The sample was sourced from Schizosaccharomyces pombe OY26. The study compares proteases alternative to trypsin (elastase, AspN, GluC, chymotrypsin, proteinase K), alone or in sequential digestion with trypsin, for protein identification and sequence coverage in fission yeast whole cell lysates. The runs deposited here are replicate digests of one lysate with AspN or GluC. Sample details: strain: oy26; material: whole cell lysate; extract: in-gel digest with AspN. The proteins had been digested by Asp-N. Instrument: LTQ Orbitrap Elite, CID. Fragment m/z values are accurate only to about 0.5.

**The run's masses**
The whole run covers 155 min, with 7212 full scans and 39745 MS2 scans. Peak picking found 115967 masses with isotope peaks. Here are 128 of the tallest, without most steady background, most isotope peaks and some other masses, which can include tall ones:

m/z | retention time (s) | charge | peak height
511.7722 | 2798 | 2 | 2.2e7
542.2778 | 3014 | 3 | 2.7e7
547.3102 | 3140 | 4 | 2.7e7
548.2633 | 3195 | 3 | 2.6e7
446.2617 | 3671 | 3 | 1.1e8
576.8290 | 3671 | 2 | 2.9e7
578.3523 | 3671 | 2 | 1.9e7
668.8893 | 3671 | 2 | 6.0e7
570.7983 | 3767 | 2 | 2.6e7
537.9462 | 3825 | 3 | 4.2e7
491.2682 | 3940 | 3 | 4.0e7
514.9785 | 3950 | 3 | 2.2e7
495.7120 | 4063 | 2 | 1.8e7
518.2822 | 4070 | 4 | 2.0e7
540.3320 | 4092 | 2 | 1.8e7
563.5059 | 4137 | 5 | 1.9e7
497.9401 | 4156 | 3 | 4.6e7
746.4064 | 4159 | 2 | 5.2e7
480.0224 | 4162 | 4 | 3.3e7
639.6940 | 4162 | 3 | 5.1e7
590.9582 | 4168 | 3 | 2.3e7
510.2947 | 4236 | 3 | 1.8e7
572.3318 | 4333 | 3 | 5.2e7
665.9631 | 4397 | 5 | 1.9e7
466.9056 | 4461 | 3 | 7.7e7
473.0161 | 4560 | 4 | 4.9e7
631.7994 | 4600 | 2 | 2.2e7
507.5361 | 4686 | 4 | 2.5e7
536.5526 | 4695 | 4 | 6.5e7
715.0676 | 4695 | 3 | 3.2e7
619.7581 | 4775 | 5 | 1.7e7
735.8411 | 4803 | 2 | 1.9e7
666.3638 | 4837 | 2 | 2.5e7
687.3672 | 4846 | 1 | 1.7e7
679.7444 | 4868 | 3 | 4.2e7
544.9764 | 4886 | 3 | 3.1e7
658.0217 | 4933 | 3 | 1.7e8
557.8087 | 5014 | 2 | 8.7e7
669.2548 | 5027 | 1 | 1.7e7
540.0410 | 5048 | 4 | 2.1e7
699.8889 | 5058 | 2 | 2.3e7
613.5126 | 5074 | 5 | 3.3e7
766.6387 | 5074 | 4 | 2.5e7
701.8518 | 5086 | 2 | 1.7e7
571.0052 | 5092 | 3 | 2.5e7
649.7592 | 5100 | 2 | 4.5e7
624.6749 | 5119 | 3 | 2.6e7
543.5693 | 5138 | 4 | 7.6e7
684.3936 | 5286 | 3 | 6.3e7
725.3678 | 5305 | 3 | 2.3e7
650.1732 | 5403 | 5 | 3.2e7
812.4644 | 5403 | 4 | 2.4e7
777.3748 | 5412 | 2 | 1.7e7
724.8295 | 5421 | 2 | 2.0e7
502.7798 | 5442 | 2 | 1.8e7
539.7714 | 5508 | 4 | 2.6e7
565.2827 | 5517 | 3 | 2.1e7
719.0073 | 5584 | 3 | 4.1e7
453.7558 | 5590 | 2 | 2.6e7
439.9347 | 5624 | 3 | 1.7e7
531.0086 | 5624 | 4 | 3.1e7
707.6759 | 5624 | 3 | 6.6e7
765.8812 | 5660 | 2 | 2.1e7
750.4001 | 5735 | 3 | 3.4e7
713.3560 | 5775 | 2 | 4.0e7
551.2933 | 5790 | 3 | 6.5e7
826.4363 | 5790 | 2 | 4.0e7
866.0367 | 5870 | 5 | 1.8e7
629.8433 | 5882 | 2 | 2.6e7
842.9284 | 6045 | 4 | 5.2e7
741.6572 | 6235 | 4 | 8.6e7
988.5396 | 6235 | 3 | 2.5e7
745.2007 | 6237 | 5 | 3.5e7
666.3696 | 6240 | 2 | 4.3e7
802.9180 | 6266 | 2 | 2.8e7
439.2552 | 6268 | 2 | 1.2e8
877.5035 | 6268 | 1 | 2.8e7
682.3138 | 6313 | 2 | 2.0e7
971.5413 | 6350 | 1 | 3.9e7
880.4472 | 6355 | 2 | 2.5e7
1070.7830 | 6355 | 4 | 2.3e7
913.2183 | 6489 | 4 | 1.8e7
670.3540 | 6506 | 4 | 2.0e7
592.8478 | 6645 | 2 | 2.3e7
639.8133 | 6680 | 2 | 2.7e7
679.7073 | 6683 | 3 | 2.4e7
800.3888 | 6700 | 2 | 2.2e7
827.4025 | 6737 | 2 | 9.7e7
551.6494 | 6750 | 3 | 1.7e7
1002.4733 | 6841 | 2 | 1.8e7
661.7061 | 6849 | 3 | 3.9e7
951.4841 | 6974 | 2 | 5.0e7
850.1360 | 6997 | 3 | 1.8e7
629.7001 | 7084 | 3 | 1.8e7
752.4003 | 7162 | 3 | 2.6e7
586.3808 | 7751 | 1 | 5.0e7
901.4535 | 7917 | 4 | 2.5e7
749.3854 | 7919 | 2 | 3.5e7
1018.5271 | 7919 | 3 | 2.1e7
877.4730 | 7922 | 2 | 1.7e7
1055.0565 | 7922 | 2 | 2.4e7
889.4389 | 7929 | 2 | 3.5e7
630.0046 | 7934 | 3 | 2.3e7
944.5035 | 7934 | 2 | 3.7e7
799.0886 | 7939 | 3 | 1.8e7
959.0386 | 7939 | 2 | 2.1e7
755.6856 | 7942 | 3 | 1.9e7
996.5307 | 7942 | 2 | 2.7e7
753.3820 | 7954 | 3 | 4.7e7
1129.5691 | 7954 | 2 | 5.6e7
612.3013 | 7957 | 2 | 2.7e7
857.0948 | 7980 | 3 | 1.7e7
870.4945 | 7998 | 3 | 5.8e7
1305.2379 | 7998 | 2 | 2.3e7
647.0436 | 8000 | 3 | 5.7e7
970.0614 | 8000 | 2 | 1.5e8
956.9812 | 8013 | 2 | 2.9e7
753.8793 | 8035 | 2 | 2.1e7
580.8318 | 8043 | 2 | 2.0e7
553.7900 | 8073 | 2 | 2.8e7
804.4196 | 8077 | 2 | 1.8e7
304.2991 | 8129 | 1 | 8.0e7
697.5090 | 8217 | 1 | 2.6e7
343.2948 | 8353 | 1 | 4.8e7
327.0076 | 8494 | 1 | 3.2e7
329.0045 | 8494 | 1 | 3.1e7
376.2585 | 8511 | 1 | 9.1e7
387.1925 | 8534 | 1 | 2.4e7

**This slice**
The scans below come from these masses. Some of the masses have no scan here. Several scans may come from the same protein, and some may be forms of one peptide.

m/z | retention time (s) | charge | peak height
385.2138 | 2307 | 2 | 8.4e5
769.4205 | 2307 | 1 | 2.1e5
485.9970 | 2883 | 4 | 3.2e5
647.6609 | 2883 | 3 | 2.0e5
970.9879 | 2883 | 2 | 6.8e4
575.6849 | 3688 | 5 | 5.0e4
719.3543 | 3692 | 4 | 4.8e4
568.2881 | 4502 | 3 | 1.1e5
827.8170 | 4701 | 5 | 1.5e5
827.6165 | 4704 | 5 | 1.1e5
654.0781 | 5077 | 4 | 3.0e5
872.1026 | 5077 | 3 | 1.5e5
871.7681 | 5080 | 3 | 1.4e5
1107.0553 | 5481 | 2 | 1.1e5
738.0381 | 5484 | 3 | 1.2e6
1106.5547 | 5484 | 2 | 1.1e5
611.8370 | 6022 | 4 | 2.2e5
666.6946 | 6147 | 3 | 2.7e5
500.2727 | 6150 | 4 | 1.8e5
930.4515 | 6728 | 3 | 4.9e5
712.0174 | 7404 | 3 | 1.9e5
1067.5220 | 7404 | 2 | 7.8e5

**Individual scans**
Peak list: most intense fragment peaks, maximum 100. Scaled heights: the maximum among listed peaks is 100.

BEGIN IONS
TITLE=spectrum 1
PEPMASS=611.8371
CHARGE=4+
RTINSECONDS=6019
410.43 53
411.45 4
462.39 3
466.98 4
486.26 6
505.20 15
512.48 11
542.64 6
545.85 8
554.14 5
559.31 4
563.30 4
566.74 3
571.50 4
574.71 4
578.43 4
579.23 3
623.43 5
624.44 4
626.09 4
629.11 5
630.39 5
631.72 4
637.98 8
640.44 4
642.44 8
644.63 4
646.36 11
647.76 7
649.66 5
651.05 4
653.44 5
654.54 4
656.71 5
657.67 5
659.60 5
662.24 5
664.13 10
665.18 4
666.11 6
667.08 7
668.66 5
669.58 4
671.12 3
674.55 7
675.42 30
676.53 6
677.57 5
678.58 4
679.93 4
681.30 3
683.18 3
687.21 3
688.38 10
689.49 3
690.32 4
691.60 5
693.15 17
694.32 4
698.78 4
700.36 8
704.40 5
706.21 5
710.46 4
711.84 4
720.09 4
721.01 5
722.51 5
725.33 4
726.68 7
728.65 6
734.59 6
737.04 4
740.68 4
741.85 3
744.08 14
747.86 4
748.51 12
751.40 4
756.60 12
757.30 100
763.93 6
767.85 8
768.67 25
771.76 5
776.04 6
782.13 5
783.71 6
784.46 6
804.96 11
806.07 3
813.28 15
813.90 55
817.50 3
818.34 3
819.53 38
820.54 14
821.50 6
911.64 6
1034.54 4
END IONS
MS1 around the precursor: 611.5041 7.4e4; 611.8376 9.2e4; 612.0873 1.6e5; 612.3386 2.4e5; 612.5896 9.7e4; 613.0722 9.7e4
Match: DAQRKALESAANEAGLPVLQLIH
Certainty: confident
Runners-up: nothing close
Source protein: Heat shock protein 70 homolog C57A7.12 (SPAC57A7.12, P87142)
Fragment matches:
623.43 y5
722.51 y6
819.53 y7
410.43 y7^2+
693.15 b13^2+
757.30 b15^2+
505.20 b15^3+
813.90 b16^2+
688.38 y13^2+ or b20^3+
820.54 y7 iso1

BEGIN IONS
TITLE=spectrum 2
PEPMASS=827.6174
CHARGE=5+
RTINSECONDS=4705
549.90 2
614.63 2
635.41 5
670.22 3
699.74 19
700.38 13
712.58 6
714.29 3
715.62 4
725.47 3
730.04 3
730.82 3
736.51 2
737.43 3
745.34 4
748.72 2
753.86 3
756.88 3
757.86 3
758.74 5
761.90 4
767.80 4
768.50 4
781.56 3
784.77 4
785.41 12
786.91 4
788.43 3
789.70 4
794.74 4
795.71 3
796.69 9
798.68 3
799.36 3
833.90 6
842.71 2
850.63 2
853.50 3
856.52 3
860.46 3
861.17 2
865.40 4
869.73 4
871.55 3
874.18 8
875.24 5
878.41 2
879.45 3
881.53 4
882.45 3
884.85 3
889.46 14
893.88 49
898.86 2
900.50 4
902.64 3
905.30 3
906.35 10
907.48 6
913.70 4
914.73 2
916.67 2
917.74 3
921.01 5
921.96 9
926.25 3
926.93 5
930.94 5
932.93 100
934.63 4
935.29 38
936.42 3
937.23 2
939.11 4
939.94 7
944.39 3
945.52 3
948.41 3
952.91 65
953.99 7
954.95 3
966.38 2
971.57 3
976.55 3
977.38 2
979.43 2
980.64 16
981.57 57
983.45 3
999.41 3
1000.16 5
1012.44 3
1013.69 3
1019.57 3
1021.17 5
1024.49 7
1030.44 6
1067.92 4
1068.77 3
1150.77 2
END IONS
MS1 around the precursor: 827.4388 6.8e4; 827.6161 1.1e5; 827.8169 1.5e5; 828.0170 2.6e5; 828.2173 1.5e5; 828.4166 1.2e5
Match: DVLANEEGNRQIPSILSYHGDQEYHGVQARGQLVRNA
Certainty: likely
Runners-up: nothing close
Source protein: Heat shock protein 70 homolog C57A7.12 (SPAC57A7.12, P87142), if the peptide is right
Fragment matches:
700.38 y6
785.41 y14^2+
932.93 y25^3+

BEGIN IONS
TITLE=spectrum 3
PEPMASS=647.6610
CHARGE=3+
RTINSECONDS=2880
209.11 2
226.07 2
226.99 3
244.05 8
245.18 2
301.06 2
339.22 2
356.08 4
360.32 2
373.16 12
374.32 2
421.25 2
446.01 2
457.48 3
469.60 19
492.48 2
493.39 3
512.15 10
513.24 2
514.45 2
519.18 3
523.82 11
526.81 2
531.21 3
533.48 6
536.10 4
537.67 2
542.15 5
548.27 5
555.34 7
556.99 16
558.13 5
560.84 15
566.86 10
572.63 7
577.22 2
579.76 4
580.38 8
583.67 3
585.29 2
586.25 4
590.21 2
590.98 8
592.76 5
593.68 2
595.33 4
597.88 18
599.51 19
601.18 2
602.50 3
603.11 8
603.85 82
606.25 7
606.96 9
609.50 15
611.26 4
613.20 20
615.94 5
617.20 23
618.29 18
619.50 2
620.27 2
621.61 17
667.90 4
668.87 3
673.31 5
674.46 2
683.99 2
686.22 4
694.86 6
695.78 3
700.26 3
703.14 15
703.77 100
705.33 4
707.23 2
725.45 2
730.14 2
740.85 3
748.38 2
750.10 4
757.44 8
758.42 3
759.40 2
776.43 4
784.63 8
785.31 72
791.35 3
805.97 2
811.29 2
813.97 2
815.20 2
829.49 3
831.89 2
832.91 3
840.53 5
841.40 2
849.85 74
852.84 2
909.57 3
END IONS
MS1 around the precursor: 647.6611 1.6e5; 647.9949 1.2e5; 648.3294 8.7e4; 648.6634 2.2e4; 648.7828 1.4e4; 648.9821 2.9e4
Match: DQEYHGVQARGQLVRNA
Certainty: confident
Runners-up: nothing close
Source protein: Heat shock protein 70 homolog C57A7.12 (SPAC57A7.12, P87142)
Fragment matches:
360.32 y3
757.44 y7
556.99 y10^2+
703.77 y13^2+
469.60 y13^3+
785.31 y14^2+
523.82 y14^3+
849.85 y15^2+
566.86 y15^3+
609.50 y16^3+
244.05 b2
373.16 b3
536.10 b4
673.31 b5
829.49 b7
621.61 b11^2+
374.32 b3 iso1
674.46 b5 iso1
758.42 y7 iso1

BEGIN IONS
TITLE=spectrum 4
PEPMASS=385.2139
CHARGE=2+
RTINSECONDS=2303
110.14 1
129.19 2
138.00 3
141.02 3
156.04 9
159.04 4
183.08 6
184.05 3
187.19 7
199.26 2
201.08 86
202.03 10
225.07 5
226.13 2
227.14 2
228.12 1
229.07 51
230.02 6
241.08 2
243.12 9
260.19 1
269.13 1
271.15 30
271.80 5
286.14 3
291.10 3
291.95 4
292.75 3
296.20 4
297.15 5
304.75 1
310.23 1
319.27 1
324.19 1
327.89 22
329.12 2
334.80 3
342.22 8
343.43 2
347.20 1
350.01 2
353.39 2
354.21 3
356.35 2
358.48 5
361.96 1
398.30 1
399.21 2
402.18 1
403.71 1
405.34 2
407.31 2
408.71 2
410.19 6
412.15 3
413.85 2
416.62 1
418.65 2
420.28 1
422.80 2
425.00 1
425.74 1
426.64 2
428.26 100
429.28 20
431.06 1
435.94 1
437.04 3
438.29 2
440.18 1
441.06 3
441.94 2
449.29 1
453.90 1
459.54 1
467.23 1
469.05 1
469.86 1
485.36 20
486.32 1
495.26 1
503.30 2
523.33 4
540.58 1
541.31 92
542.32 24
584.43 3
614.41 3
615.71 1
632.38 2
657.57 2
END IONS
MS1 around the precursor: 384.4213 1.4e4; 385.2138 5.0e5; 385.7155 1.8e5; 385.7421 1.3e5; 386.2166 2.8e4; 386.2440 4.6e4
Match: DLLGKSH
Certainty: confident
Runners-up: nothing close
Source protein: Heat shock protein 70 homolog C57A7.12 (SPAC57A7.12, P87142)
Fragment matches:
156.04 y1
243.12 y2
428.26 y4
541.31 y5
271.15 y5^2+
327.89 y6^2+
229.07 b2
342.22 b3
614.41 b6
225.07 y2-H2O
354.21 y3-NH3
410.19 y4-H2O
523.33 y5-H2O
201.08 a2
429.28 y4 iso1
542.32 y5 iso1

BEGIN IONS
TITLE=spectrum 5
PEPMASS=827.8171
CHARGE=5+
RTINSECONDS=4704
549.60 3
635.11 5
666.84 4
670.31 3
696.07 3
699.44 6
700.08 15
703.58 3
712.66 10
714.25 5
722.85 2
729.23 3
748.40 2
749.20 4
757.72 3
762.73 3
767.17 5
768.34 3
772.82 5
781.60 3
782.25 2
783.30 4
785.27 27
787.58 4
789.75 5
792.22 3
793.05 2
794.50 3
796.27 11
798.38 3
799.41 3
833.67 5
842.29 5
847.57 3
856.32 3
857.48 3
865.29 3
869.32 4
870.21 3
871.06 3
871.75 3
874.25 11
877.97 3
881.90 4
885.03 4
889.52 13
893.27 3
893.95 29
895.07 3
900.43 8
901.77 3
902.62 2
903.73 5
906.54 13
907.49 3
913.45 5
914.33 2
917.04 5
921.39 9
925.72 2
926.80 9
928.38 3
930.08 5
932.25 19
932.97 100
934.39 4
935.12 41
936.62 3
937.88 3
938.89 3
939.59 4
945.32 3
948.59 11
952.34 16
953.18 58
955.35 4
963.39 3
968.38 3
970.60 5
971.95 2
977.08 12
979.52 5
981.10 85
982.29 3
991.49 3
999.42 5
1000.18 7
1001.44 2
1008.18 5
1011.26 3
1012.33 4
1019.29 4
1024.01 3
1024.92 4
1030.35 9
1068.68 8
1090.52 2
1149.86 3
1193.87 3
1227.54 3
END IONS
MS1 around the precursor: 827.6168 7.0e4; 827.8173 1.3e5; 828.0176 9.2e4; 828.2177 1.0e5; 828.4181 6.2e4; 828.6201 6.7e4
Match: DVLANEEGNRQIPSILSYHGDQEYHGVQARGQLVRNA with an M+1 precursor
Certainty: probable
Runners-up: nothing close
Source protein: Heat shock protein 70 homolog C57A7.12 (SPAC57A7.12, P87142)
Fragment matches:
785.27 y14^2+
712.66 y19^3+
900.43 y24^3+

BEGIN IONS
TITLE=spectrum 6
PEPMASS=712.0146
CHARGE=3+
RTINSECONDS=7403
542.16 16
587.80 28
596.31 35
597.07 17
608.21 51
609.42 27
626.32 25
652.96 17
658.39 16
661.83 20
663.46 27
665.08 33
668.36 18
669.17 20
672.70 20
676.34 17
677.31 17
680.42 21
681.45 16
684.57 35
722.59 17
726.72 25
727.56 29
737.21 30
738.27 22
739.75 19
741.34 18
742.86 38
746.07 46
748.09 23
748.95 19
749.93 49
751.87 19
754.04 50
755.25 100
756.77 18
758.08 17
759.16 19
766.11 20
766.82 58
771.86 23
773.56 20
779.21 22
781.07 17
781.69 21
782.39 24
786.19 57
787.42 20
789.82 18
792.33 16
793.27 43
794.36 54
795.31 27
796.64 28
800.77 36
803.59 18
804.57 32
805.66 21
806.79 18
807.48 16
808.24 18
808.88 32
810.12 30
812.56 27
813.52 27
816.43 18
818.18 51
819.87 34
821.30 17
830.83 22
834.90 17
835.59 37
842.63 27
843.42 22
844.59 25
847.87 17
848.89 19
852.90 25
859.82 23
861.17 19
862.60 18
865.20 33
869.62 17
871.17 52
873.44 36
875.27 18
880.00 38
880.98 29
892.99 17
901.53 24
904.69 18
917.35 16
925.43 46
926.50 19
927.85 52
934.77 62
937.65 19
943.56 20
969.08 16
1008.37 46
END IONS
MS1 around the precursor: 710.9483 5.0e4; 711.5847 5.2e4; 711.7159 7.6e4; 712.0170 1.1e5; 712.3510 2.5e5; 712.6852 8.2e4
Match: DFLGTKVNGC(cam)VMSVPVYFT
Certainty: confident
Runners-up: nothing close
Source protein: Heat shock protein 70 homolog C57A7.12 (SPAC57A7.12, P87142)
Fragment matches:
626.32 y5
812.56 y7
943.56 y8
800.77 y14^2+
880.00 y16^2+
596.31 b11^2+
661.83 b12^2+
755.25 b14^2+
803.59 b15^2+
934.77 b17^2+
1008.37 b18^2+

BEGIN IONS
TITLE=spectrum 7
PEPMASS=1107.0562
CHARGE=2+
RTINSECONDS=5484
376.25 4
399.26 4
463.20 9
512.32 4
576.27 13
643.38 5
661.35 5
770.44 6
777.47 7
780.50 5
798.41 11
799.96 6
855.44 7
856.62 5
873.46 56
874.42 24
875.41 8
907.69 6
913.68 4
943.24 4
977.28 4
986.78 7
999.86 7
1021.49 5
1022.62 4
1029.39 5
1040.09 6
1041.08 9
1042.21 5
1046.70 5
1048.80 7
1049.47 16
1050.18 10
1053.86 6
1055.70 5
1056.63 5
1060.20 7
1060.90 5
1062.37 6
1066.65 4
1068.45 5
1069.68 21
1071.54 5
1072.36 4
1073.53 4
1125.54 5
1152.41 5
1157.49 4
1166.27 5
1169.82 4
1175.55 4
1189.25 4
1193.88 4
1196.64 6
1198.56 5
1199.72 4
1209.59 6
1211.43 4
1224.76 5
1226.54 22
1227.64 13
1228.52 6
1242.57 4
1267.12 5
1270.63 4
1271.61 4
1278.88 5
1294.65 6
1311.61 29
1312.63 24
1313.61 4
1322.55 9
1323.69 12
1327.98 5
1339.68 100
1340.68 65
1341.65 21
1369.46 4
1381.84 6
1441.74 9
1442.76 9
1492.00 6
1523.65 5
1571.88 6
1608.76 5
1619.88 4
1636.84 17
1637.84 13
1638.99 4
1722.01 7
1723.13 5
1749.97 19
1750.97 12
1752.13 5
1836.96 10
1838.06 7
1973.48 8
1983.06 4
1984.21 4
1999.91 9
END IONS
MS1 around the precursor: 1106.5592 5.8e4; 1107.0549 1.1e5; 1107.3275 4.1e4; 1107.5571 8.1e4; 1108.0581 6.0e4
Match: DVLANEEGNRQIPSILSYHG with an M+1 precursor
Certainty: probable
Runners-up: nothing close
Source protein: Heat shock protein 70 homolog C57A7.12 (SPAC57A7.12, P87142)
Fragment matches:
376.25 y3
463.20 y4
576.27 y5
873.46 y8
1270.63 y11
1441.74 y13
1049.47 y19^2+
399.26 b4
1226.54 b11
1339.68 b12
1523.65 b14
1636.84 b15
1749.97 b16
1836.96 b17
1999.91 b18
855.44 y8-H2O
1209.59 b11-NH3
1322.55 b12-NH3
1619.88 b15-NH3
1983.06 b18-NH3
1198.56 a11
1311.61 a12
856.62 y8-H2O iso1
874.42 y8 iso1
1227.64 b11 iso1
1271.61 y11 iso1
1340.68 b12 iso1
1442.76 y13 iso1
1637.84 b15 iso1
1750.97 b16 iso1
1838.06 b17 iso1
1984.21 b18-NH3 iso1

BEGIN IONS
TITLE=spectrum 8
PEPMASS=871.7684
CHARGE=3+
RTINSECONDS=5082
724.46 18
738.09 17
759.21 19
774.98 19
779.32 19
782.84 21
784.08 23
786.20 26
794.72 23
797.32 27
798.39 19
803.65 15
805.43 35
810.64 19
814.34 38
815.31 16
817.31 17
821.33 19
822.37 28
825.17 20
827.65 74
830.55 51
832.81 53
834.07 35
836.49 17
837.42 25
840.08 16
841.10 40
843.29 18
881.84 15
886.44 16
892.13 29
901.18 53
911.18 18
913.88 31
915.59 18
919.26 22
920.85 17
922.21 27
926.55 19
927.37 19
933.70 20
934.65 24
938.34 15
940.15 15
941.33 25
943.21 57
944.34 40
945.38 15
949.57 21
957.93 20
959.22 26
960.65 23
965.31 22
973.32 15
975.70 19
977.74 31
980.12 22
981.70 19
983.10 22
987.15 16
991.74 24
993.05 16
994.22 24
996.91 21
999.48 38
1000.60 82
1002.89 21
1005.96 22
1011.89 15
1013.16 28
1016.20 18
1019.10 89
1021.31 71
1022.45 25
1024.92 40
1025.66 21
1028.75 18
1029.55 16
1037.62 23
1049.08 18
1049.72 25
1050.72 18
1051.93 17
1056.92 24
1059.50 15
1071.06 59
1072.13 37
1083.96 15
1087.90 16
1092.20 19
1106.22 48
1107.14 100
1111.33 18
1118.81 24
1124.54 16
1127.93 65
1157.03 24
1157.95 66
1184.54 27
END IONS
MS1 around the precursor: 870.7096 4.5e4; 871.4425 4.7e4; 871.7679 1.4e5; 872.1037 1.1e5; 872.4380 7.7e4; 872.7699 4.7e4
Match: DGKTDVLANEEGNRQIPSILSYHG
Certainty: probable
Runners-up: nothing close
Source protein: Heat shock protein 70 homolog C57A7.12 (SPAC57A7.12, P87142)
Fragment matches:
943.21 y17^2+
999.48 y18^2+
814.34 b15^2+

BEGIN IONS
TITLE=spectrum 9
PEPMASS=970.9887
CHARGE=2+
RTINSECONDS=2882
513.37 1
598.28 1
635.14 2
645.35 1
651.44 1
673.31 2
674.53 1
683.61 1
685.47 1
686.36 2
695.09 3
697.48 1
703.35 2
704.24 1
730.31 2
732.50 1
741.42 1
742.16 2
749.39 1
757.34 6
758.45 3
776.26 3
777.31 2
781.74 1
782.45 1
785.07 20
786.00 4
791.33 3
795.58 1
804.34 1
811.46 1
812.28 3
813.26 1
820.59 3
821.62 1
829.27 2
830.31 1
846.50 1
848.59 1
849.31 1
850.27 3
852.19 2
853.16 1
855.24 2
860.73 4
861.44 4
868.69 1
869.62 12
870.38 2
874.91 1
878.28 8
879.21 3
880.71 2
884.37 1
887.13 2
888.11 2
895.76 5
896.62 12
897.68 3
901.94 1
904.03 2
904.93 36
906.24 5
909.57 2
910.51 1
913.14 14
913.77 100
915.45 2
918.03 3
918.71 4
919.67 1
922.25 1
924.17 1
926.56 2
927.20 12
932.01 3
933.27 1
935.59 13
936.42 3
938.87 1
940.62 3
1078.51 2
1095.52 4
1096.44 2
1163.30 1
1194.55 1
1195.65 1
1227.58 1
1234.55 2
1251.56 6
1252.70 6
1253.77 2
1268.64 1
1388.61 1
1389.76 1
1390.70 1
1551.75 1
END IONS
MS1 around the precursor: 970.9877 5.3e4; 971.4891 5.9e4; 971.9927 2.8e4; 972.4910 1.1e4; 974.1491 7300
The same neutral mass as scan 3, in a different charge state and at about the same time. Recurring here: that scan's b7, y7, y13^2+ and y14^2+.
Match: DQEYHGVQARGQLVRNA
Certainty: confident
Runners-up: nothing close
Source protein: Heat shock protein 70 homolog C57A7.12 (SPAC57A7.12, P87142)
Fragment matches:
757.34 y7
703.35 y13^2+
785.07 y14^2+
730.31 b6
829.27 b7
869.62 b15^2+
896.62 y8-NH3
1095.52 y10-NH3
1251.56 y12-NH3
904.93 y16-H2O^2+
812.28 b7-NH3
913.14 y8 or y16^2+
758.45 y7 iso1
813.26 b7-NH3 iso1
830.31 b7 iso1
897.68 y8-NH3 iso1
1096.44 y10-NH3 iso1
1252.70 y12-NH3 iso1

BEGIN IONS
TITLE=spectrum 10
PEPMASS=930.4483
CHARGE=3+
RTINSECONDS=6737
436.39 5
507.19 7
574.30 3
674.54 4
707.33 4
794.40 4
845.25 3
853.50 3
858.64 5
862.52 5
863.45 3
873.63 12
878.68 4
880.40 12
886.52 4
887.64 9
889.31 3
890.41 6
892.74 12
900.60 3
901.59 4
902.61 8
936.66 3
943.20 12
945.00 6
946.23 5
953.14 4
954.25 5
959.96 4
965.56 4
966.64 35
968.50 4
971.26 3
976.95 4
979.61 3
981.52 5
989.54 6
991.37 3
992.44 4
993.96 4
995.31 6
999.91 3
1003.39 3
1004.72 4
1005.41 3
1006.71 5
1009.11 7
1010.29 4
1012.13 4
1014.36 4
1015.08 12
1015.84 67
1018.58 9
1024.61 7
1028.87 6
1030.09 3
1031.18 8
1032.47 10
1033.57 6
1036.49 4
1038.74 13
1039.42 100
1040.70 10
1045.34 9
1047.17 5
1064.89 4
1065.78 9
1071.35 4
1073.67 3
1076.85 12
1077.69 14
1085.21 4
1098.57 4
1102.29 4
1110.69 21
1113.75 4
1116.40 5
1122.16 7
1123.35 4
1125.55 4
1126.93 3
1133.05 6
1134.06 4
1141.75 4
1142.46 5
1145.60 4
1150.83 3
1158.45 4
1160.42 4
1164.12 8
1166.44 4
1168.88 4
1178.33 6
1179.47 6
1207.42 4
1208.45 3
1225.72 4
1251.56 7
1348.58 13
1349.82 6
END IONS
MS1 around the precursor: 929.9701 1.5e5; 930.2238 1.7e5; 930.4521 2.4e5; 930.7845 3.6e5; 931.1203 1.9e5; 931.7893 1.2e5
Match: (ac)-ADSEEYKTVIGISFGNQNSSIAFNR
Certainty: confident
Runners-up: nothing close
Source protein: Heat shock protein 70 homolog C57A7.12 (SPAC57A7.12, P87142)
Fragment matches:
436.39 y3
794.40 y7
1036.49 y9
574.30 b5
966.64 b8
1065.78 b9
1348.58 b12
1164.12 y21-H2O^2+
1076.85 b20-H2O^2+

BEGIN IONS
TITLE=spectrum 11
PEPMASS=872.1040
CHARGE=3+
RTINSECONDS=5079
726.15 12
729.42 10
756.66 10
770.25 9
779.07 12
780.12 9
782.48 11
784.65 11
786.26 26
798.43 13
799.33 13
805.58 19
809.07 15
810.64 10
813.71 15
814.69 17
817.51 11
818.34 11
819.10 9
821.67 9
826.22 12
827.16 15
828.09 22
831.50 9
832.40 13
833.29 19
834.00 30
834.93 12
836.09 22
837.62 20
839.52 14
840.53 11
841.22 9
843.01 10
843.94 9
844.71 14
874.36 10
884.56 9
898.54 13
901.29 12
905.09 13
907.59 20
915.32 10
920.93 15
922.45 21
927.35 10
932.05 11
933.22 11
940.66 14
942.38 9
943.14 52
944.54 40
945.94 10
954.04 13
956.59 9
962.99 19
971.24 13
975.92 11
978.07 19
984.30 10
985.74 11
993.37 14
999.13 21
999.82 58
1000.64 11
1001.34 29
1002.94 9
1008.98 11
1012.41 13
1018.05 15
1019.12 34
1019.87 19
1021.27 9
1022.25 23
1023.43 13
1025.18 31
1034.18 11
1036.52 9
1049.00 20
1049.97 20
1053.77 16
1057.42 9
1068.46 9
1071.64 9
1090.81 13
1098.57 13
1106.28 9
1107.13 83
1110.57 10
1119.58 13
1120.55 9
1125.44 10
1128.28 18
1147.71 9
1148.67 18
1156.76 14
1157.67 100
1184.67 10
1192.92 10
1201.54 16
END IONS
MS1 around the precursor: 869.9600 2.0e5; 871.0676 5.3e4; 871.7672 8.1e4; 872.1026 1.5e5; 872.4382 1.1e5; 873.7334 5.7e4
Match: DGKTDVLANEEGNRQIPSILSYHG with an M+1 precursor
Certainty: confident
Runners-up: nothing close
Source protein: Heat shock protein 70 homolog C57A7.12 (SPAC57A7.12, P87142)
Fragment matches:
943.14 y17^2+
999.82 y18^2+
729.42 b7

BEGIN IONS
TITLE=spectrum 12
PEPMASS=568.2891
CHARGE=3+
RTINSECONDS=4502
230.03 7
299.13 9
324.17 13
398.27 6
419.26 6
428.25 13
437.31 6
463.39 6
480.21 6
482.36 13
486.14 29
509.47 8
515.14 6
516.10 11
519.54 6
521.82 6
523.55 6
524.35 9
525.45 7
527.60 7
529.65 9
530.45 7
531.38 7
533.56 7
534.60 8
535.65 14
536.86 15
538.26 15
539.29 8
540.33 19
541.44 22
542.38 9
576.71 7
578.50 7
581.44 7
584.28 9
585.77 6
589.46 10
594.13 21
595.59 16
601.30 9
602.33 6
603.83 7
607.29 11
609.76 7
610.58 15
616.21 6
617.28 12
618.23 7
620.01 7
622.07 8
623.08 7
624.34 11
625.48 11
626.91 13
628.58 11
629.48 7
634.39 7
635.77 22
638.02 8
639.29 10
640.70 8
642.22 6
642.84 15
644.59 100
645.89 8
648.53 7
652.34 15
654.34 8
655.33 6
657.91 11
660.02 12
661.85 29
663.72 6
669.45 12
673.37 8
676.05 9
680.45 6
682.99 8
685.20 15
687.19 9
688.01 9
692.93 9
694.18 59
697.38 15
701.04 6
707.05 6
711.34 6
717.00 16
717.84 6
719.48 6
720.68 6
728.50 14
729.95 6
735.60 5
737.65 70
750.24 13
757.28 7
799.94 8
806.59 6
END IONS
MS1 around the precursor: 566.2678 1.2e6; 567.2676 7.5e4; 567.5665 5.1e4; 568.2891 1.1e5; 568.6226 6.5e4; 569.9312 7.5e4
Relative to scan 4, the neutral mass is about 933.43 Da heavier. Recurring here: that scan's y4 and y5. Moved by the same mass, divided by the ion's charge: that scan's y5^2+ to 737.65 (y13^2+ here).
Match: DNSVTNFRDLLGKSH
Certainty: confident
Runners-up: nothing close
Source protein: Heat shock protein 70 homolog C57A7.12 (SPAC57A7.12, P87142)
Fragment matches:
428.25 y4
541.44 y5
654.34 y6
536.86 y9^2+
594.13 y10^2+
644.59 y11^2+
694.18 y12^2+
737.65 y13^2+
230.03 b2
299.13 b3-H2O
542.38 y5 iso1

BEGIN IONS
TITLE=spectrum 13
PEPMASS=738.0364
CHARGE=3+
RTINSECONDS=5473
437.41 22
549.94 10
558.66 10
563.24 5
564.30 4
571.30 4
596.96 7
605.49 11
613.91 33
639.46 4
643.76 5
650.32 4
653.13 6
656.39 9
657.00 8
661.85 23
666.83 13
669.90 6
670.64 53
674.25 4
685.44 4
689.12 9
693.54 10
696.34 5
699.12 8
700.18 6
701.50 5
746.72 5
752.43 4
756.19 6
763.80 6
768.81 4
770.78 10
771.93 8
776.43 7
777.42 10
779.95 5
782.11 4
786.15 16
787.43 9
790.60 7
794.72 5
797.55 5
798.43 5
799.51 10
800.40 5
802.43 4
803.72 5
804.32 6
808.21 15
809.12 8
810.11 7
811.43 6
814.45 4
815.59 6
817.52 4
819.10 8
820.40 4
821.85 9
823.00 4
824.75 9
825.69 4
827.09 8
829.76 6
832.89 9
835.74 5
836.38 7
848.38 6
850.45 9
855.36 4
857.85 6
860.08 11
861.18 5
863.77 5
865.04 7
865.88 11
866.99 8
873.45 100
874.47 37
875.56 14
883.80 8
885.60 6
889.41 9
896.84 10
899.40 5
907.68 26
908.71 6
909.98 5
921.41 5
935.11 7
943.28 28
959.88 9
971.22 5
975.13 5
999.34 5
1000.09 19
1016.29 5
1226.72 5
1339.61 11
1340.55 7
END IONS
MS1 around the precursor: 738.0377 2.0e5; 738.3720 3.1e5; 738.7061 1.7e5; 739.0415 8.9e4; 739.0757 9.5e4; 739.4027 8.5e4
Match: DVLANEEGNRQIPSILSYHG
Certainty: confident
Runners-up: nothing close
Source protein: Heat shock protein 70 homolog C57A7.12 (SPAC57A7.12, P87142)
Fragment matches:
689.12 y6
776.43 y7
873.45 y8
437.41 y8^2+
786.15 y14^2+
850.45 y15^2+
907.68 y16^2+
943.28 y17^2+
666.83 y18^3+
549.94 b10^2+
1226.72 b11
613.91 b11^2+
1339.61 b12
670.64 b12^2+
874.47 y8 iso1
1340.55 b12 iso1

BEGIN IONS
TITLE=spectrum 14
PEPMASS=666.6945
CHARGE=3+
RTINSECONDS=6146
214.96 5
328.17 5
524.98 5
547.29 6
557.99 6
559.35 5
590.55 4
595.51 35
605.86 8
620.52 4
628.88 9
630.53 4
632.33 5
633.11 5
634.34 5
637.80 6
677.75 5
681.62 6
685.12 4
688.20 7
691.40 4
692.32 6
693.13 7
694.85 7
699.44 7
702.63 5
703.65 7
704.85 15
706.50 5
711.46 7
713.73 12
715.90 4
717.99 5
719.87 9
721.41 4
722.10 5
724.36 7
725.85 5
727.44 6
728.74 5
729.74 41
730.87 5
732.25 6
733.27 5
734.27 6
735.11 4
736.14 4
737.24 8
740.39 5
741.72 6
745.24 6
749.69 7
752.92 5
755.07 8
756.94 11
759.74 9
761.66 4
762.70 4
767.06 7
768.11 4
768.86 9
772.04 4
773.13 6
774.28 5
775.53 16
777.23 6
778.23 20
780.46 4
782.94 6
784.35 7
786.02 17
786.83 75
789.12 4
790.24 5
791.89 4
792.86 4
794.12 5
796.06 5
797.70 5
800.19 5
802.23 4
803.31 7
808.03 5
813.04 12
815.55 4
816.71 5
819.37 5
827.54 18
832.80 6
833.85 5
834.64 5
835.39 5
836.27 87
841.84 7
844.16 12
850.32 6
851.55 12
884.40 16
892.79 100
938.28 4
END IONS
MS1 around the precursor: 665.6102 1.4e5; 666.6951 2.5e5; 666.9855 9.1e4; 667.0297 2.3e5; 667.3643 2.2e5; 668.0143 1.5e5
Match: DVLVNFFAKEFEKKNGI
Certainty: confident
Runners-up: nothing close
Source protein: Heat shock protein 70 homolog C57A7.12 (SPAC57A7.12, P87142)
Fragment matches:
559.35 y5
729.74 y12^2+
786.83 y13^2+
836.27 y14^2+
892.79 y15^2+
595.51 y15^3+
328.17 b3
775.53 b13-H2O^2+

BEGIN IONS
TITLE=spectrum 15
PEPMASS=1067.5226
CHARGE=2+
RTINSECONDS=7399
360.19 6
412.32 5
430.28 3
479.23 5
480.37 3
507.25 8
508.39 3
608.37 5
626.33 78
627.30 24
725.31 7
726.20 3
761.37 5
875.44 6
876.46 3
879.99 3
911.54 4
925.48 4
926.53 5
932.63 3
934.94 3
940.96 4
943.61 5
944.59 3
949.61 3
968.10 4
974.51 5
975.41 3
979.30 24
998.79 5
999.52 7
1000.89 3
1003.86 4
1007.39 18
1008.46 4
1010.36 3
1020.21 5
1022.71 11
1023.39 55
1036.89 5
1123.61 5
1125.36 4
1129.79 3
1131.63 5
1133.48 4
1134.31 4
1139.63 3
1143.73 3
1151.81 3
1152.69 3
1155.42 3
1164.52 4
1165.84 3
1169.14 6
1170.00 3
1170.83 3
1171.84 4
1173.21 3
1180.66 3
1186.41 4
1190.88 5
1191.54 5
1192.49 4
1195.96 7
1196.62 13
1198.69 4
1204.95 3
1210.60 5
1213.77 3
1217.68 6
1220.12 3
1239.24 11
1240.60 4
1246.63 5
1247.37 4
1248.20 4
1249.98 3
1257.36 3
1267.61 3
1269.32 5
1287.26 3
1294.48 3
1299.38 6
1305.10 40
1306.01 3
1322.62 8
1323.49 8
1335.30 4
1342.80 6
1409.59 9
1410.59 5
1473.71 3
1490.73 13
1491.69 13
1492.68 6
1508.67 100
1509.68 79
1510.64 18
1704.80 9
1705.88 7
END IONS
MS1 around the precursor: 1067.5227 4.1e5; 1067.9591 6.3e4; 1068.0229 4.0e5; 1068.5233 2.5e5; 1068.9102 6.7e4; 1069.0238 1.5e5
Match: DFLGTKVNGC(cam)VMSVPVYFT
Certainty: confident
Runners-up: nothing close
Source protein: Heat shock protein 70 homolog C57A7.12 (SPAC57A7.12, P87142)
Fragment matches:
430.28 y3
626.33 y5
725.31 y6
761.37 b7
875.44 b8
1191.54 b11
1322.62 b12
1409.59 b13
1508.67 b14
1704.80 b16
1490.73 b14-H2O
1491.69 b14-NH3
627.30 y5 iso1
726.20 y6 iso1
876.46 b8 iso1
1192.49 b11 iso1
1410.59 b13 iso1
1492.68 b14-NH3 iso1
1509.68 b14 iso1
1705.88 b16 iso1

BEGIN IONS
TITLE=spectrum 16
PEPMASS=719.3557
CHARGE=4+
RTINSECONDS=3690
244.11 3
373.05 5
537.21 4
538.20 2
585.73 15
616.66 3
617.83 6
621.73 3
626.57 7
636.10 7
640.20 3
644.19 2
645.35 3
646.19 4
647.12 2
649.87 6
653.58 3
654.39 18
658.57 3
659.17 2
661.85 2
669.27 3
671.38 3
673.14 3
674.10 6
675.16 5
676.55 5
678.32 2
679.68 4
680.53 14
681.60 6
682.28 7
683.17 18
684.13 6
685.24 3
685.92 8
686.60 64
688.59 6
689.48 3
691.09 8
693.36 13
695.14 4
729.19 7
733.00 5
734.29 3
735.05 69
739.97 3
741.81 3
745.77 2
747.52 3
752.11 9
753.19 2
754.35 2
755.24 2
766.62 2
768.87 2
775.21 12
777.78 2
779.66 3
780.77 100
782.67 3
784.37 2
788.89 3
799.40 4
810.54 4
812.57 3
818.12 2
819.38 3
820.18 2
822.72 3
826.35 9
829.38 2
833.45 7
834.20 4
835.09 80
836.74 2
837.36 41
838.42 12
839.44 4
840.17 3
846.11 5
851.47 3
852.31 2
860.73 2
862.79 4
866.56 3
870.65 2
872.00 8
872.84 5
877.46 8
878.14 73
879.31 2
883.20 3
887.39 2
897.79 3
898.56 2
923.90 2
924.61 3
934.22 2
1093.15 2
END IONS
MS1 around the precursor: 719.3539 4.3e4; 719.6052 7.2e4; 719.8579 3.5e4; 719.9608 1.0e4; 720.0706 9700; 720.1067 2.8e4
Relative to scan 3, this peptide measures about 933.43 Da heavier. Shared peaks include that scan's b2, b3 and b7. Shifted by that mass, divided by the ion's charge: scan 3's y13^3+ to 780.77 (y21^3+ here), y14^3+ to 835.09 (y22^3+ here), y15^3+ to 878.14 (y23^3+ here).
Match: DQEYHGVQARGQLVRNADNSVTNFR
Certainty: probable
Runners-up: nothing close
Source protein: Heat shock protein 70 homolog C57A7.12 (SPAC57A7.12, P87142)
Fragment matches:
537.21 y4
837.36 y7
683.17 y18^3+
735.05 y20^3+
780.77 y21^3+
835.09 y22^3+
878.14 y23^3+
244.11 b2
373.05 b3
829.38 b7
838.42 y7 iso1

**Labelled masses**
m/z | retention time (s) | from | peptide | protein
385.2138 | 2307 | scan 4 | DLLGKSH | SPAC57A7.12
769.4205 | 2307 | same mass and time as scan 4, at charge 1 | DLLGKSH | SPAC57A7.12
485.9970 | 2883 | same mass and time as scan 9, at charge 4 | DQEYHGVQARGQLVRNA | SPAC57A7.12
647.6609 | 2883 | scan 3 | DQEYHGVQARGQLVRNA | SPAC57A7.12
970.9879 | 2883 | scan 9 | DQEYHGVQARGQLVRNA | SPAC57A7.12
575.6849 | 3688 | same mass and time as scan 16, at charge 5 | DQEYHGVQARGQLVRNADNSVTNFR | SPAC57A7.12
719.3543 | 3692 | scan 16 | DQEYHGVQARGQLVRNADNSVTNFR | SPAC57A7.12
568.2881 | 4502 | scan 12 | DNSVTNFRDLLGKSH | SPAC57A7.12
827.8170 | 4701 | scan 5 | DVLANEEGNRQIPSILSYHGDQEYHGVQARGQLVRNA with an M+1 precursor | SPAC57A7.12
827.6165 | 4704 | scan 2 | DVLANEEGNRQIPSILSYHGDQEYHGVQARGQLVRNA (uncertain) | SPAC57A7.12, if the peptide is right
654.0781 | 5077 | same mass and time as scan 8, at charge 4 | DGKTDVLANEEGNRQIPSILSYHG | SPAC57A7.12
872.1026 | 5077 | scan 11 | DGKTDVLANEEGNRQIPSILSYHG with an M+1 precursor | SPAC57A7.12
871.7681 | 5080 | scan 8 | DGKTDVLANEEGNRQIPSILSYHG | SPAC57A7.12
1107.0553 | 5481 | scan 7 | DVLANEEGNRQIPSILSYHG with an M+1 precursor | SPAC57A7.12
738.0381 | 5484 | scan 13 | DVLANEEGNRQIPSILSYHG | SPAC57A7.12
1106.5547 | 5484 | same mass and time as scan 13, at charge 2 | DVLANEEGNRQIPSILSYHG | SPAC57A7.12
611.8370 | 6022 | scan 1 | DAQRKALESAANEAGLPVLQLIH | SPAC57A7.12
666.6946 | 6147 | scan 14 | DVLVNFFAKEFEKKNGI | SPAC57A7.12
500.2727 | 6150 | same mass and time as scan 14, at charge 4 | DVLVNFFAKEFEKKNGI | SPAC57A7.12
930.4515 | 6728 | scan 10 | (ac)-ADSEEYKTVIGISFGNQNSSIAFNR | SPAC57A7.12
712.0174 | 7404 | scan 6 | DFLGTKVNGC(cam)VMSVPVYFT | SPAC57A7.12
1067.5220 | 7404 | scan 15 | DFLGTKVNGC(cam)VMSVPVYFT | SPAC57A7.12

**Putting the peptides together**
- Scans 1, 3, 4, 5, 6, 7, 8, 9, 10, 11, 12, 13, 14, 15 and 16: 11 peptides of Heat shock protein 70 homolog C57A7.12 (SPAC57A7.12, P87142). These scans cover residues 18-98, 157-198 and 259-275 of its 566 residues. Scan 2 may belong here too.